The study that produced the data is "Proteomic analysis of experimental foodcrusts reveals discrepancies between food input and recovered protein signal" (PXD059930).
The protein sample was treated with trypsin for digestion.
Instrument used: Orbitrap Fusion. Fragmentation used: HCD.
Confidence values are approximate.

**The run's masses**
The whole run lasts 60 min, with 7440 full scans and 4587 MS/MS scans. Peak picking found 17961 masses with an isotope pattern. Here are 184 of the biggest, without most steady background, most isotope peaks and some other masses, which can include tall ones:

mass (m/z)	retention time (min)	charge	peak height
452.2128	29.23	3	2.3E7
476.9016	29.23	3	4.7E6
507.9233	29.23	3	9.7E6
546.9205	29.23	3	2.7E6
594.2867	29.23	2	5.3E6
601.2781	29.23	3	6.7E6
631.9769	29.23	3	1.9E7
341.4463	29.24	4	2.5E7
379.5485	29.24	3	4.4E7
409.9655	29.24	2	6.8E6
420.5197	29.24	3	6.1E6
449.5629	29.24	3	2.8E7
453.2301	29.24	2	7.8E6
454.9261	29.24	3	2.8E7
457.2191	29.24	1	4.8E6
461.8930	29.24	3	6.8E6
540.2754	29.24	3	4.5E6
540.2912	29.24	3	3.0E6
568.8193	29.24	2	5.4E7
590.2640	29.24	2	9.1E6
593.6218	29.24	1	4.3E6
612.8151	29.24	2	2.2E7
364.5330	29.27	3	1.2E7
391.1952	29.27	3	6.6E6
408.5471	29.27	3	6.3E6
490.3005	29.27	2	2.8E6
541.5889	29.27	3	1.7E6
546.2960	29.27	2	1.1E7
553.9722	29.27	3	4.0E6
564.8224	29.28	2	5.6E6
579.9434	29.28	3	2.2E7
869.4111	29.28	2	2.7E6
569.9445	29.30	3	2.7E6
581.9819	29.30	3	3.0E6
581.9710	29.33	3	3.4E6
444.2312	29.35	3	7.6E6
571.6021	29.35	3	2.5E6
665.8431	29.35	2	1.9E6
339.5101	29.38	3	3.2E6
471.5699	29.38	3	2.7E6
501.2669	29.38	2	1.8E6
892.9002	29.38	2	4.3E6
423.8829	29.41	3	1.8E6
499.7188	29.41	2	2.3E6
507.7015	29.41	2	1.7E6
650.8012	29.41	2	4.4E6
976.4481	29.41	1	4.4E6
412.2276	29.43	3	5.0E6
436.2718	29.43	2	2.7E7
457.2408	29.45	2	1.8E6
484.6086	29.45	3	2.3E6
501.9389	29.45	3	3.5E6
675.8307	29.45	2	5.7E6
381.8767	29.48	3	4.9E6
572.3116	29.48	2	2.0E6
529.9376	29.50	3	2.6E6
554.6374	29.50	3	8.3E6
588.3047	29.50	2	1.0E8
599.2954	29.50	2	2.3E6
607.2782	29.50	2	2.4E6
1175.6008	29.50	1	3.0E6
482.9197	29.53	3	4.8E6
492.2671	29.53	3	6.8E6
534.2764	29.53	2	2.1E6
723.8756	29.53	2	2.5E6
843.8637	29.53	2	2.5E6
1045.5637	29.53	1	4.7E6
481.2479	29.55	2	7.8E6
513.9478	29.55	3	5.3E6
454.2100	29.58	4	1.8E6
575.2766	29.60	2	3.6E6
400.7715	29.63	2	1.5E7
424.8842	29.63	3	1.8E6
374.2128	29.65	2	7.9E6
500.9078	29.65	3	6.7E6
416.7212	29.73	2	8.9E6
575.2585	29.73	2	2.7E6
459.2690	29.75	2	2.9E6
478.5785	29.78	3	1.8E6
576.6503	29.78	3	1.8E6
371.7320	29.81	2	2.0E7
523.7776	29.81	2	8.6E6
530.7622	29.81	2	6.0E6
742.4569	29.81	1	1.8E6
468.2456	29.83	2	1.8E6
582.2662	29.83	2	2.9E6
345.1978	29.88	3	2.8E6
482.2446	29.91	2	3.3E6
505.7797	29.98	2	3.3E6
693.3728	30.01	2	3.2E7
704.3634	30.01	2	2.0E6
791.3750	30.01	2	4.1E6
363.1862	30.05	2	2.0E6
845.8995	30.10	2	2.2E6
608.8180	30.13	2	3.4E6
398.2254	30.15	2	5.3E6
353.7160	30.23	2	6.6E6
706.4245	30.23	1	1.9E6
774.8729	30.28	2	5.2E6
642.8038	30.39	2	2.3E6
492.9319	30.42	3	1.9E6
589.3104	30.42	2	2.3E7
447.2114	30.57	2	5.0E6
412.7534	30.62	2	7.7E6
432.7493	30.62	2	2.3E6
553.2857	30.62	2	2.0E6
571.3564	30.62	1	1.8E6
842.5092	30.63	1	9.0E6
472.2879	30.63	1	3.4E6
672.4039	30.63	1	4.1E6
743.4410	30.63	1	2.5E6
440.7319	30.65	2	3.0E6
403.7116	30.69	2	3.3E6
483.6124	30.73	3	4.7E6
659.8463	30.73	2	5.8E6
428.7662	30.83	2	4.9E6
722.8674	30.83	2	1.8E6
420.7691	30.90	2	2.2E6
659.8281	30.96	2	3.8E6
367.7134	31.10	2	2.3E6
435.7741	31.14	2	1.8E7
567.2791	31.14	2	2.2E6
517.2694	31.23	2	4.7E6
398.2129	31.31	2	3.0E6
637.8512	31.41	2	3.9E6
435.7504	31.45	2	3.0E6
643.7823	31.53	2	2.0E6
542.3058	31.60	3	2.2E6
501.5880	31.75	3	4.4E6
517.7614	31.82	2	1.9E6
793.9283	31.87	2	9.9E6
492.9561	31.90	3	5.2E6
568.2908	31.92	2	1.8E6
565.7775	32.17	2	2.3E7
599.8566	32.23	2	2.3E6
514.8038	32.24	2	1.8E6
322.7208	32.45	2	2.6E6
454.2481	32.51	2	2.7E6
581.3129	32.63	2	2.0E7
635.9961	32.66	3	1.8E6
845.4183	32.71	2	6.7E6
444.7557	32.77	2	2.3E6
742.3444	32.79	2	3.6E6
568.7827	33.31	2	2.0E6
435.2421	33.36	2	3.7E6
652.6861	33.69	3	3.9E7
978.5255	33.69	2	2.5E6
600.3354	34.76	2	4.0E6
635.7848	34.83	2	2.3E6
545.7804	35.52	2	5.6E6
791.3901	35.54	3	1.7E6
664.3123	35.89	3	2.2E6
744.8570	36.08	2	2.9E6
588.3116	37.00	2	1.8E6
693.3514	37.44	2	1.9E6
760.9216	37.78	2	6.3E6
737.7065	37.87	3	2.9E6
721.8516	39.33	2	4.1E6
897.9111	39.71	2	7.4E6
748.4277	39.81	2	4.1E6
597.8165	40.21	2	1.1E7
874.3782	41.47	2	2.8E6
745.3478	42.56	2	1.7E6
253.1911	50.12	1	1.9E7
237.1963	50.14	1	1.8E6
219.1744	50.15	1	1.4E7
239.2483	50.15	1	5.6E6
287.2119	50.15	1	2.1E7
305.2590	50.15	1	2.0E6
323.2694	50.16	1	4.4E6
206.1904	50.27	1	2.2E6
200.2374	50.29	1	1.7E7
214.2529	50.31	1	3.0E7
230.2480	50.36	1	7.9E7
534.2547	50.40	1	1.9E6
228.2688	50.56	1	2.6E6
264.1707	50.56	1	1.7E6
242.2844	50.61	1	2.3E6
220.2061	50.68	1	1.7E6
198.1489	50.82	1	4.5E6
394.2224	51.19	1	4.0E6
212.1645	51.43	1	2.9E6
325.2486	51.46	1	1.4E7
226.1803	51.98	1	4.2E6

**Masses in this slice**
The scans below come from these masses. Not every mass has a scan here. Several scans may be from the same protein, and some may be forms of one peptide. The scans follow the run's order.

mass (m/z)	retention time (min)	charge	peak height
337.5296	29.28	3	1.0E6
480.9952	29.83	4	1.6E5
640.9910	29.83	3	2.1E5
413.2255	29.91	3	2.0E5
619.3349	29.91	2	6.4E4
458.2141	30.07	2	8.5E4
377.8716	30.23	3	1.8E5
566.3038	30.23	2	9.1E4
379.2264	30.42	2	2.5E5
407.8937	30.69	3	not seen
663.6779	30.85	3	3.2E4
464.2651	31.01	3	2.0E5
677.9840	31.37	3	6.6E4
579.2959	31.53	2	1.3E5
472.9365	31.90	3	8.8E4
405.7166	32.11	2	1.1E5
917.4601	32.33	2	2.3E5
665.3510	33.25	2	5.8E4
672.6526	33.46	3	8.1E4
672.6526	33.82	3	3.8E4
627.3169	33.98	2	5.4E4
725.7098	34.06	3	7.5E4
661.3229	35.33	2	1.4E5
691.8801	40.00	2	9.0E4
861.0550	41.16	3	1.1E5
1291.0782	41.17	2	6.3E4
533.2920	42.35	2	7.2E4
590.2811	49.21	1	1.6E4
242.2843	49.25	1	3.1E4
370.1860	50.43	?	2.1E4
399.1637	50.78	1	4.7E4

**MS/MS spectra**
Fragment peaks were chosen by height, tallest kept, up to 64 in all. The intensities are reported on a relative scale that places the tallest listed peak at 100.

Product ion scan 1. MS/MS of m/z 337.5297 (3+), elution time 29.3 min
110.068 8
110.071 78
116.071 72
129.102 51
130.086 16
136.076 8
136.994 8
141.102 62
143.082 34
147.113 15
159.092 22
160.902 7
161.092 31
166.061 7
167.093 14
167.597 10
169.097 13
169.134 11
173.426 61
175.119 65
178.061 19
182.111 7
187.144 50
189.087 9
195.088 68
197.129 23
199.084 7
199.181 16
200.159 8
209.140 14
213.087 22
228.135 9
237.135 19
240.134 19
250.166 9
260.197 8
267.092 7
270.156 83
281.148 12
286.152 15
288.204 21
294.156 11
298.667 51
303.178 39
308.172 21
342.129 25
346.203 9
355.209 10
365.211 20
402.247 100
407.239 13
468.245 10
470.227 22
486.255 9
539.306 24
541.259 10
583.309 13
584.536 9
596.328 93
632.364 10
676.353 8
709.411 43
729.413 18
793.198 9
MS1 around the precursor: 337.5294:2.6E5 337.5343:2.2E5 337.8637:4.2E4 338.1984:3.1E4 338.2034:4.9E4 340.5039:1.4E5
Proposed peptides:
#1 STILGHVQR: 95%
#2 TTVLGHVQR: 5%
Protein: ATP-dependent 6-phosphofructokinase (pfkmb, A0A1S3LCK1, Salmo salar)
Marked peaks for the leading candidate:
y1: 175.12
y2: 303.18
y3: 402.25
y4: 539.31
y4^2: 270.16
y5: 596.33
y5^2: 298.67
y6: 709.41
y6^2: 355.21
b2: 189.09
y2-17: 286.15
a2: 161.09
GHV internal: 294.16
LGH internal: 308.17
LGHV internal: 407.24
immonium H: 110.07

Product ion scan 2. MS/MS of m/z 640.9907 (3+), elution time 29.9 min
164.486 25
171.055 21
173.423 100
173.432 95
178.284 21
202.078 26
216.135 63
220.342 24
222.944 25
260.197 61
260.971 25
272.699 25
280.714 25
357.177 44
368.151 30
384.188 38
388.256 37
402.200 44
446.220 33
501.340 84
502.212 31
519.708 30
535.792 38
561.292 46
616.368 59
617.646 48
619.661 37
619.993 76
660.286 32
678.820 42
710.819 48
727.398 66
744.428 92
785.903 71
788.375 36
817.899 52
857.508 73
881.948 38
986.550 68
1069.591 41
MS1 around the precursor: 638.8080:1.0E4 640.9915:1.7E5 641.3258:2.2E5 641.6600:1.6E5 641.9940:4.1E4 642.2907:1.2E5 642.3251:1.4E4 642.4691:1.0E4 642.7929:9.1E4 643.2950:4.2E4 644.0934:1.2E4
Proposed peptides:
#1 ASKDEEKM(+15.99)ELQDIQLK: 99%
Protein: Tropomyosin alpha-1 chain isoform X2 (TPM1, B5X4E8, Salmo salar)
Marked peaks:
y2: 260.20
y3: 388.26
y4: 501.34
y5: 616.37
y6: 744.43
y7: 857.51
y8: 986.55
y13^2: 817.90
y14^2: 881.95
b4: 402.20
b6: 660.29
b7: 788.38
b12^2: 710.82
y6-17: 727.40
y9-64: 1069.59
y13-64^2: 785.90
b4-18: 384.19
precursor-64^3: 619.66
SK internal: 216.14
LQD internal: 357.18
KDEE internal: 502.21
precursor-64^3+i: 619.99

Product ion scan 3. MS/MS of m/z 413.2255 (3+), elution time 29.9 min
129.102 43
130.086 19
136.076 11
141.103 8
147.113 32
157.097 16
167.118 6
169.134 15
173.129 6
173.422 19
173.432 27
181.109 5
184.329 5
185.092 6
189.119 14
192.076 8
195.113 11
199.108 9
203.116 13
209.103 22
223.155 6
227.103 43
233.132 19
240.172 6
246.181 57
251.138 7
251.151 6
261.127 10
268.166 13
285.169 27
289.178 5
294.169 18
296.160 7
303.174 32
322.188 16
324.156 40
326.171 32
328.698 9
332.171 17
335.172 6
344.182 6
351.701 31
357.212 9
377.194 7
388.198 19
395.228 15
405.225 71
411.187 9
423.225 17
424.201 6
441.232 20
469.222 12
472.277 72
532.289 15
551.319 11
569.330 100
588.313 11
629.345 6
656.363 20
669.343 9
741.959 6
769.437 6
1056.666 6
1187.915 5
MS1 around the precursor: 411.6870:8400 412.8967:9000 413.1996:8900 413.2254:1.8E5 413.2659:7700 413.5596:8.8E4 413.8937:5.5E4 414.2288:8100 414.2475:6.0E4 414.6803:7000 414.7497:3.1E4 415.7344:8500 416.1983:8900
Proposed peptides:
#1 M(+15.99)LAHLSPPEVK: 99%
Protein: ATP-dependent 6-phosphofructokinase (pfkmb, A0A1S3LCK1, Salmo salar)
Marked peaks:
y1: 147.11
y2: 246.18
y4: 472.28
y5: 569.33
y5^2: 285.17
y6: 656.36
y7: 769.44
b2: 261.13
b4: 469.22
b6: 669.34
b6^2: 335.17
y1-18: 129.10
y1-17: 130.09
y3-18: 357.21
y5-18: 551.32
b3-64: 268.17
b4-64: 405.23
b6-18^2: 326.17
b8-18^2: 423.23
a2: 233.13
LAH internal: 322.19
PPE internal: 324.16
LSPP internal: 395.23
SPPE internal: 411.19

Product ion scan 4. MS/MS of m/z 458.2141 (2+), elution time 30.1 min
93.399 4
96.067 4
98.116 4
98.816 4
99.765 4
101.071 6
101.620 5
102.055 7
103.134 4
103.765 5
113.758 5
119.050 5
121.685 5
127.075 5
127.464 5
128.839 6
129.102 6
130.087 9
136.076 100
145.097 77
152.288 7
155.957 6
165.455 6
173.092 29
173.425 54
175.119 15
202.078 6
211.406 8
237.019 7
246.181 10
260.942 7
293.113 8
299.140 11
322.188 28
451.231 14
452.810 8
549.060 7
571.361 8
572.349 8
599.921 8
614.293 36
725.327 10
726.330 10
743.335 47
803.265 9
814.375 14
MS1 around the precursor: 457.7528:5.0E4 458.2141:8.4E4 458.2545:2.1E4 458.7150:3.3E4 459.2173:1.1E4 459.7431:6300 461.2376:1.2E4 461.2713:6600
Proposed peptides:
#1 ATEYEFR: 95%
Protein: Titin isoform X1 (ttn.2, A0A1S3PNJ9, Salmo salar)
Marked peaks:
y1: 175.12
y2: 322.19
y3: 451.23
y4: 614.29
y5: 743.34
b2: 173.09
y4-17^2: 299.14
y5-18: 725.33
a2: 145.10
EY internal: 293.11
immonium E: 102.06
immonium Y: 136.08

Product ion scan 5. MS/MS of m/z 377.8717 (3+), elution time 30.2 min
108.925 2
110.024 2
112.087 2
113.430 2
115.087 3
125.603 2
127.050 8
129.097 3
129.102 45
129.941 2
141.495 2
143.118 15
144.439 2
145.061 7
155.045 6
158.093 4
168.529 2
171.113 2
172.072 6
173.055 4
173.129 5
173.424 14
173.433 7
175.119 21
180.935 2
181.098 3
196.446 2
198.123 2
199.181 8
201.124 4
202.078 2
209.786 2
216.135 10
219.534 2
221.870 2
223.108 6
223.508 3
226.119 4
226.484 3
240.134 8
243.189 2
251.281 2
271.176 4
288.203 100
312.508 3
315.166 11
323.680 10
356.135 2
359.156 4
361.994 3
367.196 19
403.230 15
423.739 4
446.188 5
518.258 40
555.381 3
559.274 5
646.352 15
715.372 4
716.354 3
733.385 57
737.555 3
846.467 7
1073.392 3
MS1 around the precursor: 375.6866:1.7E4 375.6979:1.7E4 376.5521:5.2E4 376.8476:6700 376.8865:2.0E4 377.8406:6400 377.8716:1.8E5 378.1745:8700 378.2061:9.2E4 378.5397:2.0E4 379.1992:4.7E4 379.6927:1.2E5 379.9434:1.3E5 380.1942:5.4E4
Proposed peptides:
#1 DGIISKDDLR: 99%
Protein: Myosin regulatory light chain 2 (mlc-2, Q7ZZN0, Salmo salar)
Marked peaks:
y1: 175.12
y2: 288.20
y3: 403.23
y4: 518.26
y5: 646.35
y5^2: 323.68
y6: 733.39
y6^2: 367.20
y7: 846.47
y7^2: 423.74
b2: 173.06
y1-17: 158.09
y2-17: 271.18
y5-17^2: 315.17
y6-18: 715.37
y6-17: 716.35
b2-18: 155.05
a2: 145.06
GI-28 internal: 143.12
GI internal: 171.11
IS-28 internal: 173.13
SK-18 internal: 198.12
IS internal: 201.12
SK internal: 216.14
KDD internal: 359.16
SKDD internal: 446.19
immonium R-17: 112.09

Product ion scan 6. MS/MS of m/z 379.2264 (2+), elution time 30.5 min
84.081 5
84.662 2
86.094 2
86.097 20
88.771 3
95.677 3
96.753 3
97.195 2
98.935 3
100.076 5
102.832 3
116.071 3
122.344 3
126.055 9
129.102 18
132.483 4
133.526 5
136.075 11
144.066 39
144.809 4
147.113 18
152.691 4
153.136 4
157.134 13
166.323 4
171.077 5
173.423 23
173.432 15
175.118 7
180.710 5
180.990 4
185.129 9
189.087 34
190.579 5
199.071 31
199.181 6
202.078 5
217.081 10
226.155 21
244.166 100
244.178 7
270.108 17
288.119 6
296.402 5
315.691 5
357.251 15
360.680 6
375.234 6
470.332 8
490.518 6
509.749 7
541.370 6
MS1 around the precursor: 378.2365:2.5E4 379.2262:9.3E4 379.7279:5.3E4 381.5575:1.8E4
Proposed peptides:
#1 SEAIIPK: 98%
Protein: Titin isoform X1 (ttn.2, A0A1S3PNJ9, Salmo salar)
Marked peaks:
y1: 147.11
y2: 244.17
y3: 357.25
y4: 470.33
y5: 541.37
b2: 217.08
b3: 288.12
y1-18: 129.10
y2-18: 226.16
b2-18: 199.07
b3-18: 270.11
a2: 189.09
AI-28 internal: 157.13
AI internal: 185.13
immonium K-17: 84.08
immonium L/I: 86.10

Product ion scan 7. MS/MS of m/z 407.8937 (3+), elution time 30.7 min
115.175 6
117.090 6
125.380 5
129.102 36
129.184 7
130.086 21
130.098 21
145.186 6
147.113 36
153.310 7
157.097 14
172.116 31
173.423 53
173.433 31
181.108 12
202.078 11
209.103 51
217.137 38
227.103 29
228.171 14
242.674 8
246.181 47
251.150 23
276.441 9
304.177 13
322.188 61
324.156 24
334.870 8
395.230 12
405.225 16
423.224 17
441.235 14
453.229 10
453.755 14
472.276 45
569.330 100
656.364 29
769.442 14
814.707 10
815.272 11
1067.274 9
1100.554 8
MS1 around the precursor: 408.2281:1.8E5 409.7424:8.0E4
Relative to scan 3, the neutral mass is about 16.00 Da lighter. Recurring here: that scan's y1, y2, y4, y5, y6 and y7. Moved by the same mass: scan 3's b4 to 453.23.
Proposed peptides:
#1 MLAHLSPPEVK: 99%
Protein: ATP-dependent 6-phosphofructokinase (pfkmb, A0A1S3LCK1, Salmo salar)
Marked peaks:
y1: 147.11
y2: 246.18
y4: 472.28
y5: 569.33
y6: 656.36
y7: 769.44
y8^2: 453.76
b4: 453.23
y1-18: 129.10
y1-17: 130.09
y2-18: 228.17
a2: 217.14
LAH internal: 322.19
PPE internal: 324.16
LSPP internal: 395.23
PPEV internal: 423.22

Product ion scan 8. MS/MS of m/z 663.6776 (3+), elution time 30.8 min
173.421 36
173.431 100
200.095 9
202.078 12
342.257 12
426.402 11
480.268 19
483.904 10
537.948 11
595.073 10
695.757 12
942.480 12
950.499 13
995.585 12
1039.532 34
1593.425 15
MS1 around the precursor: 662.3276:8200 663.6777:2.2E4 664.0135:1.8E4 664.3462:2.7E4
Proposed peptides:
#1 KYQTVTQTPFSLDHAPR: 60%
#2 another sequence or form: 40%
Protein: Titin isoform X1 (ttn.2, A0A1S3PNJ9, Salmo salar), if the peptide is right
Marked peaks:
y4: 480.27
y8: 942.48
y9: 1039.53
b8: 950.50

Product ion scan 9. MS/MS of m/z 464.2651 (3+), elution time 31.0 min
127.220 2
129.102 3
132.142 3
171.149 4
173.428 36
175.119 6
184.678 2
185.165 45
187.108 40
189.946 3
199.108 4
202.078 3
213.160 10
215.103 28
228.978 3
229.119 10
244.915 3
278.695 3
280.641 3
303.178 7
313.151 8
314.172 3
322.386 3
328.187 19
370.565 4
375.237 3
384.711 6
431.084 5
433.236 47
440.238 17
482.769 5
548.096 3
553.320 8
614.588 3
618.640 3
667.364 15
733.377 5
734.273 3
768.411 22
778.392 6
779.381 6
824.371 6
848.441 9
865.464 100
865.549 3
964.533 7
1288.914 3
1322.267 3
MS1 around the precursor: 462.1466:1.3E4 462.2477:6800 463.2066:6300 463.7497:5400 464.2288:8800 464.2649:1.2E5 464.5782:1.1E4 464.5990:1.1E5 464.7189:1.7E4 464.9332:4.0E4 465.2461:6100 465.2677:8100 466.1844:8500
Proposed peptides:
#1 VLDVVPTNIHQR: 99%
Protein: Fructose-1,6-bisphosphatase isozyme 2 (fbp2, B5DGL9, Salmo salar)
Marked peaks:
y1: 175.12
y2: 303.18
y3: 440.24
y4: 553.32
y5: 667.36
y6: 768.41
y6^2: 384.71
y7: 865.46
y7^2: 433.24
y8: 964.53
y8^2: 482.77
b2: 213.16
b3: 328.19
y7-17: 848.44
a2: 185.17
DV-28 internal: 187.11
PT internal: 199.11
DV internal: 215.10
LD internal: 229.12
PTN internal: 313.15
DVV internal: 314.17

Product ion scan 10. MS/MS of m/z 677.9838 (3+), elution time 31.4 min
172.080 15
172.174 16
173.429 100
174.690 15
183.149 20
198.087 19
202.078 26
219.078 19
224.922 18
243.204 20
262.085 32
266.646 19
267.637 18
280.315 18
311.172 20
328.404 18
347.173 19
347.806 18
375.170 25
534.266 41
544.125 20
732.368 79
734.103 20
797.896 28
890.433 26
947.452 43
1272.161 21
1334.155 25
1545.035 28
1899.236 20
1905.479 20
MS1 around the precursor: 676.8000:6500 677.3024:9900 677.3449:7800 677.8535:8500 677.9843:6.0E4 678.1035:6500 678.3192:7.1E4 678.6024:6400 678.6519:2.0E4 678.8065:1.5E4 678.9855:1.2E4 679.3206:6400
Proposed peptides:
#1 M(+15.99)NILGHM(+15.99)QQGGTPTPFDR: 90%
Protein: ATP-dependent 6-phosphofructokinase (pfkmb, A0A1S3LCK1, Salmo salar)
Marked peaks:
y4: 534.27
y4^2: 267.64
y6: 732.37
y8: 890.43
y9: 947.45
b2: 262.09
b3: 375.17
b2-64: 198.09
b3-64: 311.17
a3: 347.17

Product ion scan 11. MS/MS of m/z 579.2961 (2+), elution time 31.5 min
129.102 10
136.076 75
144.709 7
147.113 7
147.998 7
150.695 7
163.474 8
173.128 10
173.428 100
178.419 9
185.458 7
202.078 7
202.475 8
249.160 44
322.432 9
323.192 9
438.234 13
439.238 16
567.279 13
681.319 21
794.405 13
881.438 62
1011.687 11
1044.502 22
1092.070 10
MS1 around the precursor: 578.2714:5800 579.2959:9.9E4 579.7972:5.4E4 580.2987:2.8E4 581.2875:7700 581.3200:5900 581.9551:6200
Proposed peptides:
#1 IYSLNEGYAK: 99%
Protein: Fructose-1,6-bisphosphatase isozyme 2 (fbp2, B5DGL9, Salmo salar) (or a close relative)
Marked peaks:
y1: 147.11
y4: 438.23
y5: 567.28
y6: 681.32
y7: 794.41
y8: 881.44
y9: 1044.50
y1-18: 129.10
a2: 249.16
immonium Y: 136.08

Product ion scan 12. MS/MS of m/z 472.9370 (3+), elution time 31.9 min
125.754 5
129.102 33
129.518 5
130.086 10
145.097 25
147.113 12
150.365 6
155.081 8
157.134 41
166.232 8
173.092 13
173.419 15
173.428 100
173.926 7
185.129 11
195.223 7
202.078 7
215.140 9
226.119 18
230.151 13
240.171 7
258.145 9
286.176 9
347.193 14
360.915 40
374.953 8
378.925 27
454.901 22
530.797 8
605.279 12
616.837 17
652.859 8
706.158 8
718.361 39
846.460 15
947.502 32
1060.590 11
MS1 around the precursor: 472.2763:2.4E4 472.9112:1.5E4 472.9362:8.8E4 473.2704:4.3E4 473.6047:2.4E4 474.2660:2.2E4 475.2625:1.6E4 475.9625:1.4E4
Proposed peptides:
#1 LATALTKLEEAEK: 99%
Protein: Tropomyosin alpha-1 chain isoform X2 (TPM1, B5X4E8, Salmo salar)
Marked peaks:
y1: 147.11
y3: 347.19
y5: 605.28
y6: 718.36
y7: 846.46
y8: 947.50
y9: 1060.59
y9^2: 530.80
y11^2: 616.84
b2: 185.13
b3: 286.18
y1-18: 129.10
y1-17: 130.09
y2-18: 258.15
a2: 157.13

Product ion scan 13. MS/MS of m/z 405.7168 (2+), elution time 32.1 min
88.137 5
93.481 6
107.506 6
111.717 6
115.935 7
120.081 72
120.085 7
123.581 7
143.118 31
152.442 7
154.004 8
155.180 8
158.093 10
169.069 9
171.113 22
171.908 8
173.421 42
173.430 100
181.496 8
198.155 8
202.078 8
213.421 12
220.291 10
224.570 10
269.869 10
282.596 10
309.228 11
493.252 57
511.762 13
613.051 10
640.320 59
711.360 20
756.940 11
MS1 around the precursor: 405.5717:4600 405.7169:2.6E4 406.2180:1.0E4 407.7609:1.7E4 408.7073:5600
Proposed peptides:
#1 VAFGGGFR: 90%
Protein: Titin isoform X1 (ttn.2, A0A1S3PNJ9, Salmo salar)
Marked peaks:
y5: 493.25
y6: 640.32
y7: 711.36
b2: 171.11
y1-17: 158.09
a2: 143.12
immonium F: 120.08

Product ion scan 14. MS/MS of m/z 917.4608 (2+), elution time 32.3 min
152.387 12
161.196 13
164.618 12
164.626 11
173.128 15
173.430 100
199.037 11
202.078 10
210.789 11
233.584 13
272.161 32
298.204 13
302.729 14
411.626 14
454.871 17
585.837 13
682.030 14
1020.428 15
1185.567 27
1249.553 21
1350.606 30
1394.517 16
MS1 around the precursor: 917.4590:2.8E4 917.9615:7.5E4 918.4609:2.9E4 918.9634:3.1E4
Proposed peptides:
#1 SIAVLTSGGDAQGM(+15.99)NAAVR: 60%
#2 another sequence or form: 40%
Protein: ATP-dependent 6-phosphofructokinase (pfkmb, A0A1S3LCK1, Salmo salar), if the peptide is right
Marked peaks:
y13: 1249.55
y14: 1350.61
b3: 272.16
y13-64: 1185.57
a2: 173.13

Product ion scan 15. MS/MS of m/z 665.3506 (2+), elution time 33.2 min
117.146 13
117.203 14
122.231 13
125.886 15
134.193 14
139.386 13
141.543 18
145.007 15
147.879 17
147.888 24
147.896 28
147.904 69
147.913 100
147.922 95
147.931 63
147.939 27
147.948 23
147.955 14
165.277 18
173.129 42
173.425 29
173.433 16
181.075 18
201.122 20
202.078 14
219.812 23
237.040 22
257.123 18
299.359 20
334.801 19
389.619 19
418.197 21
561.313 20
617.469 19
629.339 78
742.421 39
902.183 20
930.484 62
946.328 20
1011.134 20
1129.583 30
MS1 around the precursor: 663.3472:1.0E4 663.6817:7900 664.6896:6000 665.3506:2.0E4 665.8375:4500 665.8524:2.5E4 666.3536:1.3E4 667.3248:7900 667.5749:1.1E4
Proposed peptides:
#1 SIAQGMLGATGAPR: 90%
Protein: Titin isoform X1 (ttn.2, A0A1S3PNJ9, Salmo salar)
Marked peaks:
y7: 629.34
y8: 742.42
y12: 1129.58
b2: 201.12
b10: 930.48
a2: 173.13
AQG internal: 257.12

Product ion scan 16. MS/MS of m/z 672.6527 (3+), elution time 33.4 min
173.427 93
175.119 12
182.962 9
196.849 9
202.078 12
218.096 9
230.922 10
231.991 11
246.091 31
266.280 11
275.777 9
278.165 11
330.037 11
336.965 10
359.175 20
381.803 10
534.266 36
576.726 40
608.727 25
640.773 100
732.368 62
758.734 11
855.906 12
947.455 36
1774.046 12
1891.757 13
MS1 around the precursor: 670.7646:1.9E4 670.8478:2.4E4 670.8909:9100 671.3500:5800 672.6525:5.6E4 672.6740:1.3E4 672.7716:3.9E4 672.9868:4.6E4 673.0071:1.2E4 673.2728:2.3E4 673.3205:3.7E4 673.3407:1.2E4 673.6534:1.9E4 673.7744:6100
Compared with scan 10, the neutral mass is about 15.99 Da lighter. Recurring here: scan 10's y4, y6 and y9. Shifted by that mass: that scan's b2 to 246.09, b3 to 359.18.
Proposed peptides:
#1 MNILGHM(+15.99)QQGGTPTPFDR: 90%
Protein: ATP-dependent 6-phosphofructokinase (pfkmb, A0A1S3LCK1, Salmo salar)
Marked peaks:
y1: 175.12
y4: 534.27
y6: 732.37
y9: 947.46
b2: 246.09
b3: 359.18
a2: 218.10

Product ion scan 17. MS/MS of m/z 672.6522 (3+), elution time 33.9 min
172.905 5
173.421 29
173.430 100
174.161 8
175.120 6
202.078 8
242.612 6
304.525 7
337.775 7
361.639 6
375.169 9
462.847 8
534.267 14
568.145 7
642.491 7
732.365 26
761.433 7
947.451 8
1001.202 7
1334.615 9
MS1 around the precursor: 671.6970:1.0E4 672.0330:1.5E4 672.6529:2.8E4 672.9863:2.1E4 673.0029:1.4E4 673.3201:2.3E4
Same precursor as scan 16 and at about the same time. A modification may sit on another residue here, which would move the fragments between the two sites. The peaks in common include scan 16's y1, y4, y6 and y9.
Proposed peptides:
#1 M(+15.99)NILGHMQQGGTPTPFDR: 90%
Protein: ATP-dependent 6-phosphofructokinase (pfkmb, A0A1S3LCK1, Salmo salar)
Marked peaks:
y1: 175.12
y4: 534.27
y6: 732.37
y9: 947.45
y12: 1334.62
b3: 375.17

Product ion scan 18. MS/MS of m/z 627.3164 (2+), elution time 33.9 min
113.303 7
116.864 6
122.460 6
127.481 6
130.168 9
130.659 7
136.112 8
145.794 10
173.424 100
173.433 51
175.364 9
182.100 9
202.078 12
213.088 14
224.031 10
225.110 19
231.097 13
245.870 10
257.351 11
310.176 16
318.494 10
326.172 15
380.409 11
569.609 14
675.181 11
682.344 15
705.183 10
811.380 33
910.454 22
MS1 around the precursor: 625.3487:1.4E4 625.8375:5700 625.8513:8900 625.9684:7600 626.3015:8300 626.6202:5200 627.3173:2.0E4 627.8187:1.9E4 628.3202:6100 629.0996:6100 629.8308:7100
Proposed peptides:
#1 ETLVEDSGLYK: 99%
Protein: Titin isoform X1 (ttn.2, A0A1S3PNJ9, Salmo salar)
Marked peaks:
y2: 310.18
y6: 682.34
y7: 811.38
y8: 910.45
b2: 231.10
b2-18: 213.09
b3-18: 326.17

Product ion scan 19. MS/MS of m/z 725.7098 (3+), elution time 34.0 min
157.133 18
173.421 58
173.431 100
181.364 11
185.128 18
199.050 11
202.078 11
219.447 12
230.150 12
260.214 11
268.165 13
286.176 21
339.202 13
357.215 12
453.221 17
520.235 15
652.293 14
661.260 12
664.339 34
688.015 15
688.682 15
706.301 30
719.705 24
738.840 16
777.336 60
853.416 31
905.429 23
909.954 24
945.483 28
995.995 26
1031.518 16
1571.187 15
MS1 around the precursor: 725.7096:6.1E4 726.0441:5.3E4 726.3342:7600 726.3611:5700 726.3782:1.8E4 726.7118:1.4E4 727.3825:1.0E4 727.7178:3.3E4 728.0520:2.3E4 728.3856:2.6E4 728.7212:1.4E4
Compared with scan 12, the neutral mass is about 758.32 Da heavier. Shared peaks include scan 12's b2 and b3. Shifted by that mass, divided by the ion's charge: scan 12's y1 to 905.43 (y8 here), y9^2 to 909.95 (y16^2 here), y11^2 to 996.00 (y18^2 here).
Proposed peptides:
#1 LATALTKLEEAEKAADESER: 99%
Protein: Tropomyosin alpha-1 chain isoform X2 (TPM1, B5X4E8, Salmo salar)
Marked peaks:
y4: 520.24
y6: 706.30
y7: 777.34
y8: 905.43
y8^2: 453.22
y13^2: 738.84
y15^2: 853.42
y16^2: 909.95
y17^2: 945.48
y18^2: 996.00
y18^3: 664.34
y19^2: 1031.52
y19^3: 688.02
b2: 185.13
b3: 286.18
b4: 357.22
b3-18: 268.17
b4-18: 339.20
a2: 157.13
precursor-18^3: 719.71
TK internal: 230.15

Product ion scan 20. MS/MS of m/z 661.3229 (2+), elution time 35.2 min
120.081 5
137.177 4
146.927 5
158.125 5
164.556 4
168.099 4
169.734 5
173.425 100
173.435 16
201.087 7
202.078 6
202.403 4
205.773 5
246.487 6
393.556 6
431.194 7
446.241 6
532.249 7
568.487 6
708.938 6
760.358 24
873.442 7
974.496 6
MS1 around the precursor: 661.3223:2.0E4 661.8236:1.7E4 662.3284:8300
Proposed peptides:
#1 EAFTIIDQNRD: 99%
Protein: Myosin regulatory light chain 2 (mlc-2, Q7ZZN0, Salmo salar)
Marked peaks:
y4: 532.25
y6: 760.36
y7: 873.44
y8: 974.50
b2: 201.09
b4-18: 431.19
immonium F: 120.08

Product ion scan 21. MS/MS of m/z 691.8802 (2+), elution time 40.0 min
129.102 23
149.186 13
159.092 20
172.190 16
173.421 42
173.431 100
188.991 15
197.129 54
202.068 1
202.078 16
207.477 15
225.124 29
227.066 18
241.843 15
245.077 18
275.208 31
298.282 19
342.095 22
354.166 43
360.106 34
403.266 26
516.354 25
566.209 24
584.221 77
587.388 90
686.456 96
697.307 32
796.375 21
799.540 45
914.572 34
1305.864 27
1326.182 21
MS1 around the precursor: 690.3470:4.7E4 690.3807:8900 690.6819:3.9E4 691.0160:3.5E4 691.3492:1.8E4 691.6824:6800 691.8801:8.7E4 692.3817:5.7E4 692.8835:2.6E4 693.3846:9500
Proposed peptides:
#1 (-17.03)-QLEDDLVALQKK: 99%
Protein: Tropomyosin alpha-1 chain isoform X2 (TPM1, B5X4E8, Salmo salar)
Marked peaks:
y2: 275.21
y3: 403.27
y4: 516.35
y5: 587.39
y6: 686.46
y7: 799.54
y8: 914.57
b2: 225.12
b3: 354.17
b5: 584.22
b6: 697.31
b7: 796.38
y1-18: 129.10
b5-18: 566.21
a2: 197.13
ED-18 internal: 227.07
ED internal: 245.08
EDD-18 internal: 342.10
EDD internal: 360.11

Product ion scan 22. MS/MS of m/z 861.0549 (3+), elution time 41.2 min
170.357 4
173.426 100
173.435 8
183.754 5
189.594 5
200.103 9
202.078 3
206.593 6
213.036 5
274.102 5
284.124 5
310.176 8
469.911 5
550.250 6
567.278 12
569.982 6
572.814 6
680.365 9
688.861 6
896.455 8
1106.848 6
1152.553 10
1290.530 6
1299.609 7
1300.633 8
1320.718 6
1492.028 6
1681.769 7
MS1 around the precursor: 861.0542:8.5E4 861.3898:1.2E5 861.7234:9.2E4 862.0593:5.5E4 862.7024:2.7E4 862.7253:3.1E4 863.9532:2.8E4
Proposed peptides:
#1 GAAAEGGSSNVFSM(+15.99)FEQSQIQEYK: 90%
Protein: Myosin regulatory light chain 2 (mlc-2, Q7ZZN0, Salmo salar)
Marked peaks:
y2: 310.18
y4: 567.28
y5: 680.37
y9: 1152.55
b3: 200.10
y4-17: 550.25

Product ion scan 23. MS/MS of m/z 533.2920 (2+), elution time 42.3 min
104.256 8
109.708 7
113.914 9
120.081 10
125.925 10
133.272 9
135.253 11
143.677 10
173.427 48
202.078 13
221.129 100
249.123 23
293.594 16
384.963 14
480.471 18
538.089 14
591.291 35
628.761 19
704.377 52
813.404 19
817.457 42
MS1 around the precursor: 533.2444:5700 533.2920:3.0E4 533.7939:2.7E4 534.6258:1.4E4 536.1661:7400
Proposed peptides:
#1 TFILEVMGR: 90%
Protein: ATP-dependent 6-phosphofructokinase (pfkmb, A0A1S3LCK1, Salmo salar)
Marked peaks:
y5: 591.29
y6: 704.38
y7: 817.46
b2: 249.12
a2: 221.13
immonium F: 120.08

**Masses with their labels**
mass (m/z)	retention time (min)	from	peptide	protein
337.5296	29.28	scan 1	STILGHVQR	pfkmb
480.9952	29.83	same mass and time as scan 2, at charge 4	ASKDEEKM(+15.99)ELQDIQLK	TPM1
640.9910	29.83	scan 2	ASKDEEKM(+15.99)ELQDIQLK	TPM1
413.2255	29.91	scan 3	M(+15.99)LAHLSPPEVK	pfkmb
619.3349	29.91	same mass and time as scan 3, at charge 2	M(+15.99)LAHLSPPEVK	pfkmb
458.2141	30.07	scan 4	ATEYEFR	ttn.2
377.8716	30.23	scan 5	DGIISKDDLR	mlc-2
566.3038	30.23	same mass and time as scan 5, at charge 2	DGIISKDDLR	mlc-2
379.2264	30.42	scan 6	SEAIIPK	ttn.2
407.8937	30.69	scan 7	MLAHLSPPEVK	pfkmb
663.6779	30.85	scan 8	KYQTVTQTPFSLDHAPR (uncertain)	ttn.2, if the peptide is right
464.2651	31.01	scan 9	VLDVVPTNIHQR	fbp2
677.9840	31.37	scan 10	M(+15.99)NILGHM(+15.99)QQGGTPTPFDR	pfkmb
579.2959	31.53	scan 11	IYSLNEGYAK	fbp2 (or a close relative)
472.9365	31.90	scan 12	LATALTKLEEAEK	TPM1
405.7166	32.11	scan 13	VAFGGGFR	ttn.2
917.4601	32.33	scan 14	SIAVLTSGGDAQGM(+15.99)NAAVR (uncertain)	pfkmb, if the peptide is right
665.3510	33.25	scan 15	SIAQGMLGATGAPR	ttn.2
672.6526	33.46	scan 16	MNILGHM(+15.99)QQGGTPTPFDR	pfkmb
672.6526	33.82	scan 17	M(+15.99)NILGHMQQGGTPTPFDR	pfkmb
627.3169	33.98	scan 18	ETLVEDSGLYK	ttn.2
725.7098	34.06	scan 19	LATALTKLEEAEKAADESER	TPM1
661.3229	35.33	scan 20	EAFTIIDQNRD	mlc-2
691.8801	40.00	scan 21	(-17.03)-QLEDDLVALQKK	TPM1
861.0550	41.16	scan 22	GAAAEGGSSNVFSM(+15.99)FEQSQIQEYK	mlc-2
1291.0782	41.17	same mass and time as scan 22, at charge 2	GAAAEGGSSNVFSM(+15.99)FEQSQIQEYK	mlc-2
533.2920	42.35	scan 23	TFILEVMGR	pfkmb
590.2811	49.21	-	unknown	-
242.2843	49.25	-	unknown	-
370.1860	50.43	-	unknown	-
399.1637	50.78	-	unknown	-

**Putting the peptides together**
- Scans 1, 3, 7, 10, 16, 17 and 23: 4 peptides of ATP-dependent 6-phosphofructokinase (pfkmb, A0A1S3LCK1, Salmo salar). These scans cover residues 200-208, 291-299, 385-395 and 653-670 of its 780 residues. Scan 14 may belong here too.
- Scans 2, 12, 19 and 21: 4 peptides of Tropomyosin alpha-1 chain isoform X2 (TPM1, B5X4E8, Salmo salar). These scans cover residues 38-49, 106-125 and 134-149 of its 284 residues.
- Scans 4, 6, 13, 15 and 18: 5 peptides of Titin isoform X1 (ttn.2, A0A1S3PNJ9, Salmo salar). These scans cover residues 28948-28954, 29364-29370, 29996-30003, 30306-30316 and 31570-31583 of its 31676 residues. Scan 8 may belong here too.
- Scans 5, 20 and 22: 3 peptides of Myosin regulatory light chain 2 (mlc-2, Q7ZZN0, Salmo salar). These scans cover residues 10-53 of its 170 residues.
- Scans 9 and 11: 2 peptides of Fructose-1,6-bisphosphatase isozyme 2 (fbp2, B5DGL9, Salmo salar). These scans cover residues 214-223 and 308-319 of its 341 residues. 1 of the peptides could also come from a close relative.